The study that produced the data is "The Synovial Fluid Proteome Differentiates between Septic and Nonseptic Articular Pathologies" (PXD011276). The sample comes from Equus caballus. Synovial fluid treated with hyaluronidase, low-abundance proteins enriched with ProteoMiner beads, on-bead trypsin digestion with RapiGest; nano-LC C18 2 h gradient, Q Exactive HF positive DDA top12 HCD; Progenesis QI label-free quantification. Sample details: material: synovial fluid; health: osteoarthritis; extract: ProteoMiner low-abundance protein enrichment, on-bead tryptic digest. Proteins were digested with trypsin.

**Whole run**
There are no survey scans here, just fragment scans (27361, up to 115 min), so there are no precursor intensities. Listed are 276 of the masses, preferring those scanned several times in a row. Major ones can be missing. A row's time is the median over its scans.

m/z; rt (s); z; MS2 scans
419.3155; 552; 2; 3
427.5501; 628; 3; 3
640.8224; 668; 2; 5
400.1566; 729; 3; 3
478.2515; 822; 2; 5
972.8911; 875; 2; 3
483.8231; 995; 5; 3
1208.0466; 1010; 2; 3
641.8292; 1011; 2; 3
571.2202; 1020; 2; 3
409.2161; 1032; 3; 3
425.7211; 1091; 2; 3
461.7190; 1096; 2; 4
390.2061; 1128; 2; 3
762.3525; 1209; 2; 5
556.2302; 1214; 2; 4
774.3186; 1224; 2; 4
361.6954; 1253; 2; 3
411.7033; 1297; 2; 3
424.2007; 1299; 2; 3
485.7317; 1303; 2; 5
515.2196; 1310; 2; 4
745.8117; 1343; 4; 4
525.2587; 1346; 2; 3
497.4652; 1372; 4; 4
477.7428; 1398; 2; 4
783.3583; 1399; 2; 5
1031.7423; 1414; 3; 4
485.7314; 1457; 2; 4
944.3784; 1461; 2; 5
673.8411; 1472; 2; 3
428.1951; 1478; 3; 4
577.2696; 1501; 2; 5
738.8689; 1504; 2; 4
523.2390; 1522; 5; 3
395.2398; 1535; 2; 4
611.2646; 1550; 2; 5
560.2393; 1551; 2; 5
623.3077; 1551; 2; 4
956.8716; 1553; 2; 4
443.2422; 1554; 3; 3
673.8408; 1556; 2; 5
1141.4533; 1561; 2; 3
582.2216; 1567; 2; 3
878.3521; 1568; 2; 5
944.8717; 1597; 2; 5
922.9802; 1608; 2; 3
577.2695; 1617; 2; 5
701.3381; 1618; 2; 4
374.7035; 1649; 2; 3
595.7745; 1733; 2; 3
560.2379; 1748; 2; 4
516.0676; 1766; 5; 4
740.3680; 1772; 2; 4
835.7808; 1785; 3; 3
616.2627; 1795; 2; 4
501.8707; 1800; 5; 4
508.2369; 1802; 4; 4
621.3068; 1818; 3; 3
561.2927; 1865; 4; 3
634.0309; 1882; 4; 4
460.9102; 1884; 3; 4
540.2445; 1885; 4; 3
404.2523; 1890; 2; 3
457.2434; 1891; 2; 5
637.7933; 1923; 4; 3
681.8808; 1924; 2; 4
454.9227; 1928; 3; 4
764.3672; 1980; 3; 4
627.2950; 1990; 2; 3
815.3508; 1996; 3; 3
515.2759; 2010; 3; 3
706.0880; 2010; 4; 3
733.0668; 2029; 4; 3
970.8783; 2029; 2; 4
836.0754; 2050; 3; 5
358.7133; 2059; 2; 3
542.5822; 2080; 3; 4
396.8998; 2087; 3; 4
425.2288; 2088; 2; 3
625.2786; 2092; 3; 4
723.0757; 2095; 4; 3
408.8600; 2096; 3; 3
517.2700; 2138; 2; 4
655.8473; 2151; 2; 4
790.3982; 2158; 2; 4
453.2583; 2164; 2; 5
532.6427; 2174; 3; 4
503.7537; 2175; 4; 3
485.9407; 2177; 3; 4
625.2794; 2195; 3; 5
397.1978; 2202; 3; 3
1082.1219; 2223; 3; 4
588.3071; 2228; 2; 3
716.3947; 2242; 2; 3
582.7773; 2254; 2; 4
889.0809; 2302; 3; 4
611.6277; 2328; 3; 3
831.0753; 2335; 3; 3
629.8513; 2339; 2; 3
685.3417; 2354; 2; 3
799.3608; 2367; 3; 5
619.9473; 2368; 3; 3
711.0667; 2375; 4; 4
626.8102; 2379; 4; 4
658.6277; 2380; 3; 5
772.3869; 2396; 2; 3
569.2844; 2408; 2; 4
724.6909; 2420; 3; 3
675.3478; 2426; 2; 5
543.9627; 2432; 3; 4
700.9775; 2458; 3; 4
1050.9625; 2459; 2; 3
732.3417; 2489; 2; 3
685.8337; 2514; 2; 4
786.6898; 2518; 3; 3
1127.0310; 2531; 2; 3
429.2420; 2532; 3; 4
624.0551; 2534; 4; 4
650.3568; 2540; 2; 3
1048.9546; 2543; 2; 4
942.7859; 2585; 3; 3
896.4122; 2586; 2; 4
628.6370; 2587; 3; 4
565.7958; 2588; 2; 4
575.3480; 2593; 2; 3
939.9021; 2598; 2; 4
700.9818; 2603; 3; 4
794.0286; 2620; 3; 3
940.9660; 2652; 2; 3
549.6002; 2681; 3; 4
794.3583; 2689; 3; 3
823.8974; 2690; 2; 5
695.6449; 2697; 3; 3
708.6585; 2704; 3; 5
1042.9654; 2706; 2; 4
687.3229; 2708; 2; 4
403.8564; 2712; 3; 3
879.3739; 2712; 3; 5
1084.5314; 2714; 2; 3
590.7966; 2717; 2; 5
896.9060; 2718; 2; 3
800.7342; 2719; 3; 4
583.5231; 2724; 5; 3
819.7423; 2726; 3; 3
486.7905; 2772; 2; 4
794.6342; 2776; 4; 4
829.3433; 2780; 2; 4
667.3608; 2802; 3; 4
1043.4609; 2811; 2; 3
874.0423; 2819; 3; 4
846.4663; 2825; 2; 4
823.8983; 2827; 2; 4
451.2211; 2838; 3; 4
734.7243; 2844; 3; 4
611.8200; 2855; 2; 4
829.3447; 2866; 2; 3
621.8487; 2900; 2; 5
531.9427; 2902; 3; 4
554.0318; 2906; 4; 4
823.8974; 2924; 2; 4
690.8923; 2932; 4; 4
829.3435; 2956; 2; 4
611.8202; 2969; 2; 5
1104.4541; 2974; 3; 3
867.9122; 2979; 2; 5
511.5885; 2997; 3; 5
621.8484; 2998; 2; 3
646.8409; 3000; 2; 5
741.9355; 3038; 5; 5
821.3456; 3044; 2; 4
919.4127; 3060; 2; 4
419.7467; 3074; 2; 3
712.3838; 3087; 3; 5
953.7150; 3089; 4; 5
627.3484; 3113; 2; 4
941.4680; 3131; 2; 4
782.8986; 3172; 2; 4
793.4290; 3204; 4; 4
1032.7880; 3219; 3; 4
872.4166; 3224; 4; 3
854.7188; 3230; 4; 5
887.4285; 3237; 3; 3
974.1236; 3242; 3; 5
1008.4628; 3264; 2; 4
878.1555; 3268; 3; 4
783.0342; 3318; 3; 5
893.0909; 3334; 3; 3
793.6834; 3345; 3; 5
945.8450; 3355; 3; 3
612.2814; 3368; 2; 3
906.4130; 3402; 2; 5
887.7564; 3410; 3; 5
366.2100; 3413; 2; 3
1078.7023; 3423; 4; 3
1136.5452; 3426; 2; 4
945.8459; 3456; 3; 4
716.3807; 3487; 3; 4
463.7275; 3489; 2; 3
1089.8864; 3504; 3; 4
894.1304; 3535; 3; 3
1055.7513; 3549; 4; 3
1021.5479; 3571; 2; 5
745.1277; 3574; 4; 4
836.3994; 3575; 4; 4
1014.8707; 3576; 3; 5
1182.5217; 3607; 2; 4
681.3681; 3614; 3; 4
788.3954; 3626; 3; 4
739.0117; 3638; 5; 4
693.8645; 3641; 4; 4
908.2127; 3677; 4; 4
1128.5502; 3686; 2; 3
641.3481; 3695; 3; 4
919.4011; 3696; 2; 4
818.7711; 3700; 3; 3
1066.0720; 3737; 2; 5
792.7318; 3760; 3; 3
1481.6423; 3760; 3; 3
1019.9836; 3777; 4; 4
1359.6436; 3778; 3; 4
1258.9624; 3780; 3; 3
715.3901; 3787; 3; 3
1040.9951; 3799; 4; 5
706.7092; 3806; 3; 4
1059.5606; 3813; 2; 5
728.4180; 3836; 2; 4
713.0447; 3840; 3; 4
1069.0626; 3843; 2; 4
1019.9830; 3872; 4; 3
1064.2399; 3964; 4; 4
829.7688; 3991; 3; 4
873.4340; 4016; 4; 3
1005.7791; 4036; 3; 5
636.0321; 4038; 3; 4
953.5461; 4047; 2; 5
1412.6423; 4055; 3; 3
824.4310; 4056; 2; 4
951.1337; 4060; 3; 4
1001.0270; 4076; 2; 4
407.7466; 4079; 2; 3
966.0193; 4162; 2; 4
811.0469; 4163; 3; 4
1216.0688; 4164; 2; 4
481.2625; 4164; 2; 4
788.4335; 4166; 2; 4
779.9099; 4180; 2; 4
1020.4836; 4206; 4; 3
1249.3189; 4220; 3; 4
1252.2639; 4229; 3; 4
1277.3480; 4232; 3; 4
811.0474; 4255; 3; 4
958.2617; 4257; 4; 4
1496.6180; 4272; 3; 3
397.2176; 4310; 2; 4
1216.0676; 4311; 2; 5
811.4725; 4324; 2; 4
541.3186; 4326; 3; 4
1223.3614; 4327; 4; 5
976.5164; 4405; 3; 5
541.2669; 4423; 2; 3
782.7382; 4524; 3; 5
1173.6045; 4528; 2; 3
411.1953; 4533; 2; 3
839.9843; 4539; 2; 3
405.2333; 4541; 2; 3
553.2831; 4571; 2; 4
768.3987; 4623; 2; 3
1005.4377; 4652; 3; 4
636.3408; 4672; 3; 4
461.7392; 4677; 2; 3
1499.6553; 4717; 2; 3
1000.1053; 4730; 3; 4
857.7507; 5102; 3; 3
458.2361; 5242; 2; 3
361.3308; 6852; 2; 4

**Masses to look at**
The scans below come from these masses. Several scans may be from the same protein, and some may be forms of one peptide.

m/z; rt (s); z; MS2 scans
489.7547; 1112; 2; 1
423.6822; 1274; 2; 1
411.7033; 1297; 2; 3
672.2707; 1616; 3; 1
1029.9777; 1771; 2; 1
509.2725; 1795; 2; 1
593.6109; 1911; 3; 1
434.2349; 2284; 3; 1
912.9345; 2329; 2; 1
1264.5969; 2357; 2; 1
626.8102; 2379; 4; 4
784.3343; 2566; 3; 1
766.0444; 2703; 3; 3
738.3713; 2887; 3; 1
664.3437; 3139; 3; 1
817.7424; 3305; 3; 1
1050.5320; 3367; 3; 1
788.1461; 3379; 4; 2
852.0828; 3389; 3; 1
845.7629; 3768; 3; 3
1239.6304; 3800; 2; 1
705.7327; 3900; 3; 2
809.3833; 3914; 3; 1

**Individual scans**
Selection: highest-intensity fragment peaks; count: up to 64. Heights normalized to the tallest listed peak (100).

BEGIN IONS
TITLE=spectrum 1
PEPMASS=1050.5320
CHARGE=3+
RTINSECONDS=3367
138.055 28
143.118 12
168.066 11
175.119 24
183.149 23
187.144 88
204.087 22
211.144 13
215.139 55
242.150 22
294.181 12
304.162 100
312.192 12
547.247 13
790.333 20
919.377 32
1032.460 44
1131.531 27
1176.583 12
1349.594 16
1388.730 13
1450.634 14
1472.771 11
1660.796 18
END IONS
Sequence: TILQMSLDHHIVTPLTSMVIENEAGDER (prob. 0.90)
From: Inter-alpha-trypsin inhibitor heavy chain 2 (ITIH2, F7DAF6)
Fragment matches:
175.119 y1
183.149 int PL-CO
187.144 a2
211.144 int PL
215.139 b2
242.150 int LQ
294.181 int TPL-H2O
304.162 y2
312.192 int TPL
547.247 y5
790.333 y7
919.377 y8
1032.460 y9
1131.531 y10
1176.583 b10
1349.594 y12
1388.730 b12
1660.796 y15

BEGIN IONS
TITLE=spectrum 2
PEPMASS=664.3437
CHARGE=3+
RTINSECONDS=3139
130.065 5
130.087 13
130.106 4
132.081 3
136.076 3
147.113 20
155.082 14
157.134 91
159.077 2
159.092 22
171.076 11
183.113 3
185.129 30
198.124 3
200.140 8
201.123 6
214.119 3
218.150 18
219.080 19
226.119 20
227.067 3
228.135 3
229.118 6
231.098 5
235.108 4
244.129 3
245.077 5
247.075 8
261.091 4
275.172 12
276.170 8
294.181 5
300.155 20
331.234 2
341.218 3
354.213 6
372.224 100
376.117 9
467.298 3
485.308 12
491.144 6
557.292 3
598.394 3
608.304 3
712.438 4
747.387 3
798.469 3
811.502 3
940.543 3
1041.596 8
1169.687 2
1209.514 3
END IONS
Sequence: ALDMEDFKTEVNILPGAK (prob. 0.99)
From: Inter-alpha-trypsin inhibitor heavy chain 2 (ITIH2, F7DAF6)
Fragment matches:
130.087 y1-NH3
147.113 y1
155.082 int PG
157.134 a2
185.129 b2
200.140 y2-H2O
201.123 y2-NH3
214.119 int VN
218.150 y2
219.080 int DM-CO
226.119 int PGA
227.067 int ED-H2O
228.135 int NI
229.118 int LD
231.098 int TE
245.077 int ED
247.075 int DM
261.091 int ME
275.172 y3
276.170 int FK
300.155 b3
341.218 int NIL
354.213 y4-H2O
372.224 y4
376.117 int DME
485.308 y5
491.144 int DMED
598.394 y6
712.438 y7
811.502 y8
940.543 y9
1041.596 y10
1169.687 y11

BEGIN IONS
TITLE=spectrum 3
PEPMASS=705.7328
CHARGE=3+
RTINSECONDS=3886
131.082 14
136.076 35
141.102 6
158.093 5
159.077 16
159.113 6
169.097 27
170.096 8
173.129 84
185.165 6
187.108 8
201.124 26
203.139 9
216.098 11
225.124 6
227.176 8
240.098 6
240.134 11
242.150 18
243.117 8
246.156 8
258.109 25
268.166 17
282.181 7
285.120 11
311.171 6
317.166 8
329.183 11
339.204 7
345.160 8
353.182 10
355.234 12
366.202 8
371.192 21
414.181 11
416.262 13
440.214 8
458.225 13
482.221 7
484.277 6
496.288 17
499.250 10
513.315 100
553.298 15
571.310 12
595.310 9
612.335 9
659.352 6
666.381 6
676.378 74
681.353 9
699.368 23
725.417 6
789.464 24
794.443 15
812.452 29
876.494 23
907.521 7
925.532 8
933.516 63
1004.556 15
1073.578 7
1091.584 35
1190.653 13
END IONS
Sequence: TVQELQLLVSAGSLYPAVAR (prob. 0.75)
Fragment matches:
131.082 int SA-CO
136.076 imm. Y
141.102 int PA-CO
158.093 y1-NH3
159.077 int SA
159.113 int VS-CO
169.097 int PA
173.129 a2
187.108 int VS
201.124 b2
216.098 int SAG
227.176 int LL
240.098 int QE-H2O
242.150 int LQ
246.156 y2
258.109 int QE
268.166 int PAV
311.171 b3-H2O
329.183 b3
339.204 int PAVA
353.182 int QEL-H2O
355.234 int LQL
371.192 int QEL
416.262 y4
440.214 b4-H2O
458.225 b4
484.277 int ELQL
496.288 y5-NH3
499.250 int QELQ
513.315 y5
553.298 b5-H2O
571.310 b5
659.352 y6-NH3
676.378 y6
681.353 b6-H2O
699.368 b6
789.464 y7
794.443 b7-H2O
812.452 b7
876.494 y8
907.521 b8-H2O
925.532 b8
933.516 y9
1004.556 y10
1073.578 y11-H2O
1091.584 y11
1190.653 y12

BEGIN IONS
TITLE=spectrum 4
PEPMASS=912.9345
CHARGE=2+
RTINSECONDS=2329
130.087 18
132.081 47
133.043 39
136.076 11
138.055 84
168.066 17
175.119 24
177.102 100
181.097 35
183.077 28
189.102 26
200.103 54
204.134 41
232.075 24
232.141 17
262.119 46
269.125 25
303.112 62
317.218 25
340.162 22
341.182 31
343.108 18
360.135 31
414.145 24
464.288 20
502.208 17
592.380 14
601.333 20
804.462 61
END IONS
Sequence: AQC(cam)AAFQEDPDKFLGK (prob. 0.99)
From: Albumin (ALB, P35747)
Fragment matches:
130.087 y1-NH3
133.043 imm. C(cam)
183.077 b2-NH3
200.103 b2
204.134 y2
303.112 int C(cam)AA
317.218 y3
341.182 int PDK
343.108 b3-NH3
360.135 b3
414.145 b4-NH3
464.288 y4
502.208 b5
592.380 y5
601.333 int PDKFL
804.462 y7

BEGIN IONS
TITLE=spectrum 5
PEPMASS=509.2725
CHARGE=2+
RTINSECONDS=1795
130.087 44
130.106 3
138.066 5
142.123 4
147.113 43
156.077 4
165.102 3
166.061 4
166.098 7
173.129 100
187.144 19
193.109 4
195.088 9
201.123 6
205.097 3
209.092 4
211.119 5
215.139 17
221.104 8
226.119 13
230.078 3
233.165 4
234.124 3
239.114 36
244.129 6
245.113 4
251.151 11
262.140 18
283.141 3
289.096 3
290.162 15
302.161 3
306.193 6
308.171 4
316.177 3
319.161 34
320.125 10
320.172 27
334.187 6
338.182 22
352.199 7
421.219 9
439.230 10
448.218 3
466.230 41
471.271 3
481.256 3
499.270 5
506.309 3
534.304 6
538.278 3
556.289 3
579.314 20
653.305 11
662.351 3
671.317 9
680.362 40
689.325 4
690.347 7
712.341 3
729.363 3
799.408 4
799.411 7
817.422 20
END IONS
Sequence: SLHTLFGDK (prob. 0.99)
From: Albumin (ALB, P35747)
Fragment matches:
130.087 y1-NH3
147.113 y1
173.129 a2
187.144 int TL-CO
201.123 b2
205.097 int FG
211.119 int HT-CO
215.139 int TL
221.104 int HT-H2O
239.114 int HT
244.129 y2-H2O
245.113 y2-NH3
251.151 int LH
262.140 y2
290.162 y5++
319.161 y3
320.125 int FGD
320.172 b3-H2O
334.187 int LHT-H2O
338.182 b3
352.199 int LHT
421.219 b4-H2O
439.230 b4
448.218 y4-H2O
466.230 y4
499.270 int HTLF
534.304 b5-H2O
579.314 y5
662.351 y6-H2O
680.362 y6
799.411 y7-H2O
817.422 y7

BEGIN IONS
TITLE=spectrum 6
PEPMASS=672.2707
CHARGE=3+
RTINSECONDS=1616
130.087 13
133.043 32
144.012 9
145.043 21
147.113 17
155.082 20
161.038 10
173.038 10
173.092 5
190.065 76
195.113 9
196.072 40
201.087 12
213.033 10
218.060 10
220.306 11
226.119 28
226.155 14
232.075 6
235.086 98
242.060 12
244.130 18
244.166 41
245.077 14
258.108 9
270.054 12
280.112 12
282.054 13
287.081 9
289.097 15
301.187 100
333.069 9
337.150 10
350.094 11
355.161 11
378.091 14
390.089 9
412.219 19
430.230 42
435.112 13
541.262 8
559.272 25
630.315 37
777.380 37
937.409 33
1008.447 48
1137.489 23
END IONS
Sequence: (cam)-C(cam)C(cam)GAEDKEAC(cam)FAEEGPK (prob. 0.90)
From: a variant or close relative of Albumin (ALB, P35747)
Fragment matches:
130.087 y1-NH3
133.043 imm. C(cam)
147.113 y1
155.082 int GP
173.092 int AE-CO
190.065 a1
201.087 int AE
218.060 b1
226.155 y2-H2O
232.075 int AC(cam)
244.130 int DK
244.166 y2
245.077 int ED
258.108 int GAE
289.097 int C(cam)GA
301.187 y3
350.094 a2
378.091 b2
412.219 y4-H2O
430.230 y4
435.112 b3
541.262 y5-H2O
559.272 y5
630.315 y6
777.380 y7
937.409 y8
1008.447 y9
1137.489 y10

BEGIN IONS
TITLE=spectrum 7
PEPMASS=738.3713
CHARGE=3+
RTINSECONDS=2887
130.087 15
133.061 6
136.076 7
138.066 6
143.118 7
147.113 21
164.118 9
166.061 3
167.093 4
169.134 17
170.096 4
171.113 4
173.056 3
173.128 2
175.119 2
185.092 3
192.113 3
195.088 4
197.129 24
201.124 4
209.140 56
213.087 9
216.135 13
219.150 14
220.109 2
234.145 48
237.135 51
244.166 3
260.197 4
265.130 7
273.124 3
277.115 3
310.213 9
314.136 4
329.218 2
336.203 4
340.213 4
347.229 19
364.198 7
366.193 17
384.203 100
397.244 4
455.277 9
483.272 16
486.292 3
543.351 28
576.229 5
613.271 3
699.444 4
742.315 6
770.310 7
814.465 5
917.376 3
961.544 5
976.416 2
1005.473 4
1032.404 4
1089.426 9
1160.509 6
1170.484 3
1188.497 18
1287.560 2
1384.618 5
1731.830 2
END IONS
Sequence: FVHVPDTFDGHFDGVPVISK (prob. 0.90)
From: Inter-alpha-trypsin inhibitor heavy chain 2 (ITIH2, F7DAF6)
Fragment matches:
130.087 y1-NH3
147.113 y1
167.093 int GH-CO
169.134 int VP-CO
173.056 int DG
173.128 int IS-CO
185.092 int PD-CO
195.088 int GH
197.129 int VP
201.124 int IS
209.140 int VH-CO
213.087 int PD
216.135 y2-H2O
219.150 a2
234.145 y2
237.135 int VH
310.213 int PVI
314.136 int PDT
329.218 y3-H2O
336.203 int VHV
347.229 y3
366.193 b3-H2O
384.203 b3
397.244 int PVIS
455.277 a4
483.272 b4
543.351 y5
576.229 int PDTFD
699.444 y7
814.465 y8
961.544 y9

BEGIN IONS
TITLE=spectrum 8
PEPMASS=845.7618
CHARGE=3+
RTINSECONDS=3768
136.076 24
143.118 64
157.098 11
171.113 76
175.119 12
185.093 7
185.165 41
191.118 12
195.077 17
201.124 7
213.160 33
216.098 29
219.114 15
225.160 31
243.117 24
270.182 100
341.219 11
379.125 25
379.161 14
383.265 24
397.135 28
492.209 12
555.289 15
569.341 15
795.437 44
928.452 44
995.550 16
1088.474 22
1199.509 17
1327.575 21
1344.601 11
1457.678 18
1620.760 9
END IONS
Sequence: GLVLVAFSQYLQQC(cam)PFEDH(cam)VK (prob. 0.35)
From: Albumin (ALB, P35747), if the peptide is right
Fragment matches:
136.076 imm. Y
143.118 a2
171.113 b2
185.165 int LV-CO
191.118 int AF-CO
213.160 int LV
216.098 int SQ
219.114 int AF
270.182 b3
379.161 int SQY
383.265 b4
555.289 y4
928.452 y7
1088.474 y8
1199.509 y9-NH3
1327.575 y10-NH3
1344.601 y10
1457.678 y11
1620.760 y12

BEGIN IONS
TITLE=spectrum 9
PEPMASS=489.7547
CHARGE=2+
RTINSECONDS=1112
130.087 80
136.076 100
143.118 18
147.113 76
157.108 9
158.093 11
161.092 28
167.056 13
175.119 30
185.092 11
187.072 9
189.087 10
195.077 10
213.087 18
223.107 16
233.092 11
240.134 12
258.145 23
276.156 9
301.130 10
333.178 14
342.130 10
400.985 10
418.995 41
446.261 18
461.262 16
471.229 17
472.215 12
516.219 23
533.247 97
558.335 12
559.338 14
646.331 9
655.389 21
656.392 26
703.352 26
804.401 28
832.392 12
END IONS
Sequence: RFNDLGEK (prob. 0.98)
From: Albumin (ALB, P35747)
Fragment matches:
130.087 y1-NH3
147.113 y1
187.072 int GE
258.145 y2-H2O
276.156 y2
333.178 y3
446.261 y4
516.219 b4-NH3
533.247 b4
646.331 b5
703.352 b6
804.401 a7
832.392 b7

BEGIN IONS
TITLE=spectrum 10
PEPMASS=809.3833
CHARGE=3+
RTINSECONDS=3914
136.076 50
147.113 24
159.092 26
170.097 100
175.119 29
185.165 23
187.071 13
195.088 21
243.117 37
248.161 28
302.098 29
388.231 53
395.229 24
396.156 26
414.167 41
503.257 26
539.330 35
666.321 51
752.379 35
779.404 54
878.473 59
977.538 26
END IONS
Sequence: C(cam)SNC(cam)LETAVDGELVVLYDVNR (prob. 0.90)
From: Inter-alpha-trypsin inhibitor heavy chain 2 (ITIH2, F7DAF6)
Fragment matches:
136.076 imm. Y
175.119 y1
187.071 int GE
302.098 int DGE
388.231 y3
503.257 y4
666.321 y5
779.404 y6
878.473 y7
977.538 y8

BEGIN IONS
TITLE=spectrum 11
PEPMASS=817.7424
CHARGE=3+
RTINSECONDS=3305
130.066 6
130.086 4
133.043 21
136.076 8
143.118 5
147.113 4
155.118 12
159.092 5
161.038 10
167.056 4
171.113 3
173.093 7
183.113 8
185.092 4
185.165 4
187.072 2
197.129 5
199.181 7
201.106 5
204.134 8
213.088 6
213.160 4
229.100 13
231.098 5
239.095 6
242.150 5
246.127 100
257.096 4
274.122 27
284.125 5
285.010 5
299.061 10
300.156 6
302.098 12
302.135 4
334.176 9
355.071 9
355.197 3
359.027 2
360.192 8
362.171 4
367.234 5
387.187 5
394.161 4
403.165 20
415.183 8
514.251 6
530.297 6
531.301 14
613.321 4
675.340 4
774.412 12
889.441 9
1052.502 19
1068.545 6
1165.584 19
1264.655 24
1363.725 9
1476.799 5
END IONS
Sequence: C(cam)LETAVDGELVVLYDVNREEK (prob. 0.99)
From: Inter-alpha-trypsin inhibitor heavy chain 2 (ITIH2, F7DAF6)
Fragment matches:
130.086 y1-NH3
133.043 a1
136.076 imm. Y
143.118 int AV-CO
147.113 y1
171.113 int AV
173.093 int TA
185.165 int LV-CO
187.072 int GE
213.088 int ET-H2O
213.160 int LV
231.098 int ET
246.127 a2
274.122 b2
284.125 int ETA-H2O
300.156 int GEL
302.098 int DGE
302.135 int ETA
387.187 y3-H2O
403.165 b3
415.183 int DGEL
675.340 y5
774.412 y6
889.441 y7
1052.502 y8
1165.584 y9
1264.655 y10
1363.725 y11
1476.799 y12

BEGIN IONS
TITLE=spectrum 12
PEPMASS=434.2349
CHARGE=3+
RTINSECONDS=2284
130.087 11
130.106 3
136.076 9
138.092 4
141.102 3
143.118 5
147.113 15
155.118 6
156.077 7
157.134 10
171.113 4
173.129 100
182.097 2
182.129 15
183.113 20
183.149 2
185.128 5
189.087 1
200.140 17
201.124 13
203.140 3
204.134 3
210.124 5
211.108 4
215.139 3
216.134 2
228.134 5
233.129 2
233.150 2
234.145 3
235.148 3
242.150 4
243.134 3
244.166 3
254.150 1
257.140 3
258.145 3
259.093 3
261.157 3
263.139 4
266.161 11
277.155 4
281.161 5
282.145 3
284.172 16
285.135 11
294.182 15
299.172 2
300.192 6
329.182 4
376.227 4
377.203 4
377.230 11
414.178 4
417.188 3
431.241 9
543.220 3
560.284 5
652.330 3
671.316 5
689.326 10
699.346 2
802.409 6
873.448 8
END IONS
Sequence: SLQVALEEFHK (prob. 0.99)
From: Retinoic acid receptor responder protein 2 (A0A9L0TU46)
Fragment matches:
130.087 y1-NH3
143.118 int VA-CO
147.113 y1
157.134 int AL-CO
171.113 int VA
173.129 a2
183.113 b2-H2O
185.128 int AL
200.140 int QV-CO
201.124 b2
215.139 int LE-CO
228.134 int QV
242.150 int LQ
243.134 int LE
257.140 int FH-CO
259.093 int EE
266.161 y2-H2O
284.172 y2
285.135 int FH
299.172 int QVA
329.182 b3
414.178 int EFH
431.241 y3
543.220 int EEFH
560.284 y4
671.316 y5-H2O
689.326 y5
802.409 y6
873.448 y7

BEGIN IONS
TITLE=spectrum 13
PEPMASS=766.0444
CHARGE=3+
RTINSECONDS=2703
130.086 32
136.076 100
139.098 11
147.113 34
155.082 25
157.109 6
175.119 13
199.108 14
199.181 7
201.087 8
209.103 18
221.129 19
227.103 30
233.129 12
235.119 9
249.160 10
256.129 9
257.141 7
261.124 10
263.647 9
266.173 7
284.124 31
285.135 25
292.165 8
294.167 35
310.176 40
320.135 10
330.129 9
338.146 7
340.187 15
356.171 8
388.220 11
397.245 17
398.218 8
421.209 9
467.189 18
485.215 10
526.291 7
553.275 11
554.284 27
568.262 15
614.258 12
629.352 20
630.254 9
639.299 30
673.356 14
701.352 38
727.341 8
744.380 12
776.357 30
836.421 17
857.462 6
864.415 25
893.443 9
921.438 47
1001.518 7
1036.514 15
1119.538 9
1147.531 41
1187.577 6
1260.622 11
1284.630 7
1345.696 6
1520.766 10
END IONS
Sequence: RHPYFYGPELLFHAEEYK (prob. 0.99)
From: Albumin (ALB, P35747)
Fragment matches:
130.086 y1-NH3
136.076 imm. Y
147.113 y1
155.082 int GP
199.108 int PE-CO
201.087 int AE
209.103 int HA
227.103 int PE
233.129 int PY-CO
235.119 int HP
257.141 int FH-CO
261.124 int PY
266.173 a2
284.124 int GPE
285.135 int FH
292.165 y2-H2O
294.167 b2
310.176 y2
320.135 int HAE-H2O
330.129 int AEE
338.146 int HAE
340.187 int PEL
356.171 int FHA
398.218 int LFH
421.209 y3-H2O
467.189 int HAEE
485.215 int FHAE
526.291 a4
554.284 b4
568.262 y4
639.299 y5
673.356 a5
701.352 b5
776.357 y6
836.421 a6
864.415 b6
893.443 a7
921.438 b7
1036.514 y8
1119.538 a9
1147.531 b9
1260.622 b10
1520.766 b12

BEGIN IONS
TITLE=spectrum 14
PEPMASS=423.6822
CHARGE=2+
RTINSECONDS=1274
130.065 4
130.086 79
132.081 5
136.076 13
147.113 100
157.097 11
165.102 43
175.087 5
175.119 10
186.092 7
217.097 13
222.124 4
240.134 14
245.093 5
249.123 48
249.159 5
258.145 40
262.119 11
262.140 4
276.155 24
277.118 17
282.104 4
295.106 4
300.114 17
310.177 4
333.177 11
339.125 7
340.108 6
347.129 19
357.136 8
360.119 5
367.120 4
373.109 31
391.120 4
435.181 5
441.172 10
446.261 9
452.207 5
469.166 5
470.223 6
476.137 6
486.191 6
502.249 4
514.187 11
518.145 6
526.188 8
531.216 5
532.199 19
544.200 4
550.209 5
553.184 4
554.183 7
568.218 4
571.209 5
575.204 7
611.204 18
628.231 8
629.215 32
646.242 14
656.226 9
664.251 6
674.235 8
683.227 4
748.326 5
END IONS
Relative to scan 9, the neutral mass is about 132.14 Da lighter. Recurring here: scan 9's y1, y2, y3 and y4. Moved by the same mass: scan 9's b5 to 514.187 (b4 here), b6 to 571.209 (b5 here).
Sequence: FNDLGEK with an aluminium ion in place of three protons (+23.958 Da); the site is not settled (prob. 0.90)
From: Albumin (ALB, P35747)
Fragment matches:
130.086 y1-NH3
147.113 y1
245.093 b2-NH3
258.145 y2-H2O
262.119 b2
276.155 y2
333.177 y3
367.120 int ND(al)L
373.109 a3
446.261 y4
486.191 a4
514.187 b4
554.183 b5-NH3
568.218 y5-NH3
571.209 b5
683.227 b6-NH3

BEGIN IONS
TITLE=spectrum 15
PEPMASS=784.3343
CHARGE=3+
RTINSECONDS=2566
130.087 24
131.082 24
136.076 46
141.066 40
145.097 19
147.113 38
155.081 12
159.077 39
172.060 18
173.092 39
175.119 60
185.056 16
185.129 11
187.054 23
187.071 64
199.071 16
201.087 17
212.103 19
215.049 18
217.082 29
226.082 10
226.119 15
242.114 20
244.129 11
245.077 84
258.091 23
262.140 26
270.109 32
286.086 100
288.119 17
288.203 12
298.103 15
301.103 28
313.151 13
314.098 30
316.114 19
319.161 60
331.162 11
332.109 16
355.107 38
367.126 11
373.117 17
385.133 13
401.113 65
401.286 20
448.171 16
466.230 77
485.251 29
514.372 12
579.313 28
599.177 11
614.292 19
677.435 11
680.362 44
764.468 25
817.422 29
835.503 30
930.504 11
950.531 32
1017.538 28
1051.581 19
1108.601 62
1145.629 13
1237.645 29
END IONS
Compared with scan 5, this peptide measures about 1333.45 Da heavier. The peaks in common include that scan's y1, y2, y3, y4, y5, y6 and y7.
Sequence: C(pyrocam)AADESAENC(cam)DKSLHTLFGDK (prob. 0.75)
From: Albumin (ALB, P35747), if the peptide is right
Fragment matches:
130.087 y1-NH3
147.113 y1
187.054 a2
215.049 b2
244.129 y2-H2O
258.091 a3
262.140 y2
270.109 int ESA-H2O
286.086 b3
288.119 int ESA
298.103 int ADE-H2O
313.151 int DKS-H2O
314.098 int DES-H2O
316.114 int ADE
319.161 y3
331.162 int DKS
332.109 int DES
373.117 a4
401.113 b4
466.230 y4
579.313 y5
599.177 b6-H2O
680.362 y6
817.422 y7
930.504 y8
1017.538 y9
1145.629 y10

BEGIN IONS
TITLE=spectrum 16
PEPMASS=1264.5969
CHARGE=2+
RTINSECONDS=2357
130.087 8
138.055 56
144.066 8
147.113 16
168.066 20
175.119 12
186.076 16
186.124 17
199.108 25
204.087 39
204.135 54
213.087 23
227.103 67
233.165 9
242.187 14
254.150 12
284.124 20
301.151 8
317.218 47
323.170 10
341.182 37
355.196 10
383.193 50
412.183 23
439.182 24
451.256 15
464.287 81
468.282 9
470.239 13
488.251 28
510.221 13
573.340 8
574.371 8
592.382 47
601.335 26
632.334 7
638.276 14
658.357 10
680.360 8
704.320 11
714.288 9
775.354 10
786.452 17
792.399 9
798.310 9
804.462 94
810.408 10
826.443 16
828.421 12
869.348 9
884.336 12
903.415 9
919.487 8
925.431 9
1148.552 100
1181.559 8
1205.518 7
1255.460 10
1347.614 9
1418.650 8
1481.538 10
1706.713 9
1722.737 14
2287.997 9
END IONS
Relative to scan 4, this peptide measures about 703.32 Da heavier. The peaks in common include scan 4's y2, y3, y4, y5 and y7.
Sequence: LKPEPDAQC(cam)AAFQEDPDKFLGK with an aluminium ion in place of three protons (+23.958 Da) (unlocalised) (prob. 0.90)
From: Albumin (ALB, P35747)
Fragment matches:
130.087 y1-NH3
147.113 y1
186.124 y2-H2O
204.135 y2
242.187 b2
284.124 int PDA
317.218 y3
341.182 int PDK
355.196 int KPE
412.183 int PDAQ
439.182 int PEPD
451.256 b4-NH3
464.287 y4
468.282 b4
488.251 int PDKF
510.221 int PEPDA
592.382 y5
601.335 int PDKFL
638.276 int PEPDAQ
658.357 int PDKFLG
680.360 b6
786.452 y7-H2O
804.462 y7
919.487 y8
1181.559 b11
1347.614 y11
1418.650 y12
1706.713 b15-H2O

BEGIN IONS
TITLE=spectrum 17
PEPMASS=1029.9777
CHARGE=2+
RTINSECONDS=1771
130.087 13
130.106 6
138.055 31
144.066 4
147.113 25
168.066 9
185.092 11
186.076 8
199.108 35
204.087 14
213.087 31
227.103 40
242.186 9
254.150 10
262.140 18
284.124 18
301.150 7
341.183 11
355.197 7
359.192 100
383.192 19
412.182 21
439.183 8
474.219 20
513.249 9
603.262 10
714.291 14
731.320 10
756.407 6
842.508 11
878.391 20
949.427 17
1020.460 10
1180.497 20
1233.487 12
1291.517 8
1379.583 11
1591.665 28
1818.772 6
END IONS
Against scan 16, this peptide measures about 469.24 Da lighter. Recurring here: scan 16's b2 and y1. Shifted by that mass: that scan's y11 to 878.391 (y7 here), y12 to 949.427 (y8 here).
Sequence: LKPEPDAQC(cam)AAFQEDPDK (prob. 0.99)
From: Albumin (ALB, P35747)
Fragment matches:
130.087 y1-NH3
147.113 y1
185.092 int PD-CO
199.108 int PE-CO
213.087 int PD
227.103 int PE
242.186 b2
262.140 y2
284.124 int PDA
341.183 y3-H2O
355.197 int KPE
359.192 y3
412.182 int PDAQ
439.183 int PEPD
474.219 y4
603.262 y5
714.291 y6-NH3
731.320 y6
878.391 y7
949.427 y8
1020.460 y9
1180.497 y10
1291.517 y11-NH3
1379.583 y12
1591.665 y14

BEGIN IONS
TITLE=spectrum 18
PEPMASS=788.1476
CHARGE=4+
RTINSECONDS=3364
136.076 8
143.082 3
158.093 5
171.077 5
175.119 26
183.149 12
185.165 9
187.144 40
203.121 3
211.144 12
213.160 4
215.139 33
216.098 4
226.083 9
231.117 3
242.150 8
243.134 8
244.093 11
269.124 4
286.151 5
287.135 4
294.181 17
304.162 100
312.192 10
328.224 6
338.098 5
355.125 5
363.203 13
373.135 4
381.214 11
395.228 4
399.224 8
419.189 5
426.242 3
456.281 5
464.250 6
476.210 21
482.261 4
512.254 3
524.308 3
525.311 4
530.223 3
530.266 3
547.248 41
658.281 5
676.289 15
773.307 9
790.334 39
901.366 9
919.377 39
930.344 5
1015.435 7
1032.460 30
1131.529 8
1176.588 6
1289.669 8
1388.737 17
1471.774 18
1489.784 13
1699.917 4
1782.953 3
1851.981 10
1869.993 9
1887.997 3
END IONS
Same neutral mass as scan 1, in a different charge state and at about the same time. The peaks in common include scan 1's b12, y1, y2, y5, y7, y8, y9 and y10.
Sequence: TILQMSLDHHIVTPLTSMVIENEAGDER (prob. 0.99)
From: Inter-alpha-trypsin inhibitor heavy chain 2 (ITIH2, F7DAF6)
Fragment matches:
158.093 y1-NH3
175.119 y1
183.149 int PL-CO
185.165 int IV-CO
187.144 a2
203.121 int MV-CO
211.144 int PL
213.160 int IV
215.139 b2
216.098 int EN-CO
226.083 int EN-H2O
231.117 int MV
242.150 int LQ
243.134 int IE
244.093 int EN
286.151 y2-H2O
287.135 y2-NH3
294.181 int TPL-H2O
304.162 y2
312.192 int TPL
328.224 b3
355.125 int ENE-H2O
373.135 int ENE
399.224 int PLTS
419.189 y3
456.281 b4
476.210 y4
530.223 y5-NH3
530.266 int PLTSM
547.248 y5
658.281 y6-H2O
676.289 y6
773.307 y7-NH3
790.334 y7
901.366 y8-H2O
919.377 y8
1015.435 y9-NH3
1032.460 y9
1131.529 y10
1176.588 b10
1289.669 b11
1388.737 b12
1471.774 b13-H2O
1489.784 b13
1699.917 b15
1782.953 b16-H2O
1869.993 b17-H2O
1887.997 b17

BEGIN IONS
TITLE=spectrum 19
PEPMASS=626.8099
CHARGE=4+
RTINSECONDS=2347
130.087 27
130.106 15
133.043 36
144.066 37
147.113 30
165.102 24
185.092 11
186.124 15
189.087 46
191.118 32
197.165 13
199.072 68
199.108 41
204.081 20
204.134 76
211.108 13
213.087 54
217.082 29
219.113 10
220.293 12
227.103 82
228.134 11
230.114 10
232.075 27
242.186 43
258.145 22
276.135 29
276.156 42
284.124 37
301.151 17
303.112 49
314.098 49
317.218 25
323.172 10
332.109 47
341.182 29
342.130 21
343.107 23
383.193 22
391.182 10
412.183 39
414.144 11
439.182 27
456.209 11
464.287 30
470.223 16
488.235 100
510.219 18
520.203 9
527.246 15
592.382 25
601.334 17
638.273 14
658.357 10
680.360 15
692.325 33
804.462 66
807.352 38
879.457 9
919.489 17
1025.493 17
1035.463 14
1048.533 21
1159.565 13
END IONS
Compared with scan 16, the neutral mass is about 23.97 Da lighter. Recurring here: that scan's b6, y1, y2, y3, y4, y5, y7 and y8.
Sequence: LKPEPDAQC(cam)AAFQEDPDKFLGK (prob. 0.99)
From: Albumin (ALB, P35747)
Fragment matches:
130.087 y1-NH3
133.043 imm. C(cam)
147.113 y1
186.124 y2-H2O
204.134 y2
242.186 b2
284.124 int PDA
303.112 int C(cam)AA
317.218 y3
341.182 int PDK
342.130 int EPD
412.183 int PDAQ
439.182 int PEPD
456.209 int DPDK
464.287 y4
510.219 int PEPDA
520.203 int FQED
592.382 y5
601.334 int PDKFL
658.357 int PDKFLG
680.360 b6
804.462 y7
879.457 b8
919.489 y8
1048.533 y9
1159.565 y10-NH3

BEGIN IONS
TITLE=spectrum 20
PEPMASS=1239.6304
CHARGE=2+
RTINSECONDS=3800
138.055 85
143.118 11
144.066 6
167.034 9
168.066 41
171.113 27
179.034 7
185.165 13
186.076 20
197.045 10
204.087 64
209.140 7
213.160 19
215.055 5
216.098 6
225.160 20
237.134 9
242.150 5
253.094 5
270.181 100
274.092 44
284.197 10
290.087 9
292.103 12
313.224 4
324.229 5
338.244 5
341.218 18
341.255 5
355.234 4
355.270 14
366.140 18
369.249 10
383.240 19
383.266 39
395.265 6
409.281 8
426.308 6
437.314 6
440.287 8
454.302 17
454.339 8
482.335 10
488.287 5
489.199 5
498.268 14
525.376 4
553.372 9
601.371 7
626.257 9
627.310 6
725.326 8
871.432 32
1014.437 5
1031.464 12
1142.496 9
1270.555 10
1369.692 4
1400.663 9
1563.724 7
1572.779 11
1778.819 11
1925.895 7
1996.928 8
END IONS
Sequence: GLVLVAFSQYLQQC(cam)PFEDHVK (prob. 0.99)
From: Albumin (ALB, P35747)
Fragment matches:
143.118 a2
171.113 b2
270.181 b3
284.197 int LVA
355.270 a4
383.240 y3
383.266 b4
454.339 a5
482.335 b5
489.199 int PFED
498.268 y4
525.376 a6
553.372 b6
626.257 int PFEDH
627.310 y5
725.326 int PFEDHV
871.432 y7
1014.437 y8-NH3
1031.464 y8
1142.496 y9-NH3
1270.555 y10-NH3
1400.663 y11
1563.724 y12
1778.819 y14
1925.895 y15
1996.928 y16

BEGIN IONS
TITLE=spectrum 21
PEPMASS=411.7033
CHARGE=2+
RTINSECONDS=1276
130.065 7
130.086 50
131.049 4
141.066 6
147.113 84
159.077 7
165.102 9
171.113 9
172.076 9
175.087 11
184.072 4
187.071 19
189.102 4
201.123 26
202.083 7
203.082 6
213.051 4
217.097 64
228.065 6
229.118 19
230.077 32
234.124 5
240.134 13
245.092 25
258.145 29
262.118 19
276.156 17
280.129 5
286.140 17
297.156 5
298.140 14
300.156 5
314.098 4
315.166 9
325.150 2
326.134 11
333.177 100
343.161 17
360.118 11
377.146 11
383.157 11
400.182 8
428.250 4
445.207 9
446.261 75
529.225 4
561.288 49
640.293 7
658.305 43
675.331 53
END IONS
Compared with scan 14, the neutral mass is about 23.96 Da lighter. The peaks in common include that scan's b2, y1, y2, y3 and y4.
Sequence: FNDLGEK (prob. 0.99)
From: Albumin (ALB, P35747)
Fragment matches:
130.086 y1-NH3
147.113 y1
159.077 int GE-CO
171.113 int LG
187.071 int GE
201.123 int DL-CO
202.083 int ND-CO
229.118 int DL
230.077 int ND
234.124 a2
245.092 b2-NH3
258.145 y2-H2O
262.118 b2
276.156 y2
286.140 int DLG
300.156 int LGE
315.166 y3-H2O
333.177 y3
343.161 int NDL
360.118 b3-NH3
377.146 b3
400.182 int NDLG
428.250 y4-H2O
446.261 y4
561.288 y5
658.305 y6-NH3
675.331 y6

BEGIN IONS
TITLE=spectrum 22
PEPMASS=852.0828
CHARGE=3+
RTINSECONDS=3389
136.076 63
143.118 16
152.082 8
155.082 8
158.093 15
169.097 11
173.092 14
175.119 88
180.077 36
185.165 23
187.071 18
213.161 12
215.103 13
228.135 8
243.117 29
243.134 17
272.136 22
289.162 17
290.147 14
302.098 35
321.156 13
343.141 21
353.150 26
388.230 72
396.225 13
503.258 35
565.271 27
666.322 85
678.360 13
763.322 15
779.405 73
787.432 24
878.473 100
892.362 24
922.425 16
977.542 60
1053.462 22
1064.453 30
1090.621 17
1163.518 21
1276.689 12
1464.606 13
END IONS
Against scan 10, the neutral mass is about 128.10 Da heavier. Recurring here: scan 10's y1, y3, y4, y5, y6, y7 and y8.
Sequence: KC(cam)SNC(cam)LETAVDGELVVLYDVNR (prob. 0.99)
From: Inter-alpha-trypsin inhibitor heavy chain 2 (ITIH2, F7DAF6)
Fragment matches:
136.076 imm. Y
155.082 int TA-H2O
158.093 y1-NH3
173.092 int TA
175.119 y1
185.165 int LV-CO
187.071 int GE
213.161 int LV
215.103 int VD
243.134 int LE
272.136 y2-NH3
289.162 y2
302.098 int DGE
388.230 y3
503.258 y4
666.322 y5
763.322 b6
779.405 y6
878.473 y7
892.362 b7
977.542 y8
1064.453 b9
1090.621 y9
1163.518 b10
1276.689 y11
1464.606 b13

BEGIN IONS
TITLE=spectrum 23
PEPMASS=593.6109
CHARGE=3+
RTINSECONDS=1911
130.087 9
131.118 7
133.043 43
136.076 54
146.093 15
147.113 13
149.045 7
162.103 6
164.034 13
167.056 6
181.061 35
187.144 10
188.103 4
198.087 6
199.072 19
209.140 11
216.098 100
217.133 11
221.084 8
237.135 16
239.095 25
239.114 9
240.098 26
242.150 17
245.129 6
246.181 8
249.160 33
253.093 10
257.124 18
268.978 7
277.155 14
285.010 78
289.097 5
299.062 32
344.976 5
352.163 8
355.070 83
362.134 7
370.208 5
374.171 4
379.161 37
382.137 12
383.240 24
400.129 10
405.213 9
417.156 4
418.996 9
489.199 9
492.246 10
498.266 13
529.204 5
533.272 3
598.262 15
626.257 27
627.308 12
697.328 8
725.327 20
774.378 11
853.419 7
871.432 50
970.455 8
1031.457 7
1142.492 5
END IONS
Relative to scan 20, this peptide measures about 699.44 Da lighter. Recurring here: scan 20's y3, y4, y5, y7 and y8.
Sequence: SQYLQQC(cam)PFEDHVK (prob. 0.99)
From: Albumin (ALB, P35747)
Fragment matches:
130.087 y1-NH3
133.043 imm. C(cam)
136.076 imm. Y
147.113 y1
188.103 a2
198.087 b2-H2O
199.072 b2-NH3
216.098 b2
246.181 y2
352.163 int DHV
362.134 b3-NH3
370.208 int LQQ
374.171 int PFE
379.161 b3
382.137 int EDH
383.240 y3
405.213 int QYL
417.156 int QQC(cam)
489.199 int PFED
492.246 b4
498.266 y4
529.204 int FEDH
533.272 int QYLQ
626.257 int PFEDH
627.308 y5
725.327 int PFEDHV
774.378 y6
853.419 y7-H2O
871.432 y7
1031.457 y8
1142.492 y9-NH3

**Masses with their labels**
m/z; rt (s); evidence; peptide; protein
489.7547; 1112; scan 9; RFNDLGEK; ALB
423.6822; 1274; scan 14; FNDLGEK + an aluminium ion in place of three protons (+23.958 Da) (site open); ALB
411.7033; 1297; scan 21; FNDLGEK; ALB
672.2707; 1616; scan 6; (cam)-C(cam)C(cam)GAEDKEAC(cam)FAEEGPK; a variant or close relative of ALB
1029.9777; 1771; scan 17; LKPEPDAQC(cam)AAFQEDPDK; ALB
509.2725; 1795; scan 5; SLHTLFGDK; ALB
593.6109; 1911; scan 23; SQYLQQC(cam)PFEDHVK; ALB
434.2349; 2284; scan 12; SLQVALEEFHK; Retinoic acid receptor responder protein 2 (A0A9L0TU46)
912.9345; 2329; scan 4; AQC(cam)AAFQEDPDKFLGK; ALB
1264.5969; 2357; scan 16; LKPEPDAQC(cam)AAFQEDPDKFLGK + an aluminium ion in place of three protons (+23.958 Da) (site open); ALB
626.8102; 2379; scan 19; LKPEPDAQC(cam)AAFQEDPDKFLGK; ALB
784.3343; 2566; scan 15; C(pyrocam)AADESAENC(cam)DKSLHTLFGDK (uncertain); ALB, if the peptide is right
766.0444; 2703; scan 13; RHPYFYGPELLFHAEEYK; ALB
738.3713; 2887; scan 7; FVHVPDTFDGHFDGVPVISK; ITIH2
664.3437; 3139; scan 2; ALDMEDFKTEVNILPGAK; ITIH2
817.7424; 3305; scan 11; C(cam)LETAVDGELVVLYDVNREEK; ITIH2
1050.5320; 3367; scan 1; TILQMSLDHHIVTPLTSMVIENEAGDER; ITIH2
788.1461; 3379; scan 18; TILQMSLDHHIVTPLTSMVIENEAGDER; ITIH2
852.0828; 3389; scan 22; KC(cam)SNC(cam)LETAVDGELVVLYDVNR; ITIH2
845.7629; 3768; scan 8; GLVLVAFSQYLQQC(cam)PFEDH(cam)VK (only a guess); ALB, if the peptide is right
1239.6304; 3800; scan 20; GLVLVAFSQYLQQC(cam)PFEDHVK; ALB
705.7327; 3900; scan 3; TVQELQLLVSAGSLYPAVAR (uncertain); -
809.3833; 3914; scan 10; C(cam)SNC(cam)LETAVDGELVVLYDVNR; ITIH2

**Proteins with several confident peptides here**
- Scans 1, 2, 7, 10, 11, 18 and 22: 6 peptides of Inter-alpha-trypsin inhibitor heavy chain 2 (ITIH2, F7DAF6). These scans cover residues 159-176, 223-242, 260-284 and 611-638 of its 946 residues.
- Scans 4, 5, 6, 9, 13, 14, 16, 17, 19, 20, 21 and 23: 10 peptides of Albumin (ALB, P35747) or of its close relatives. Scans 8 and 15 may belong here too.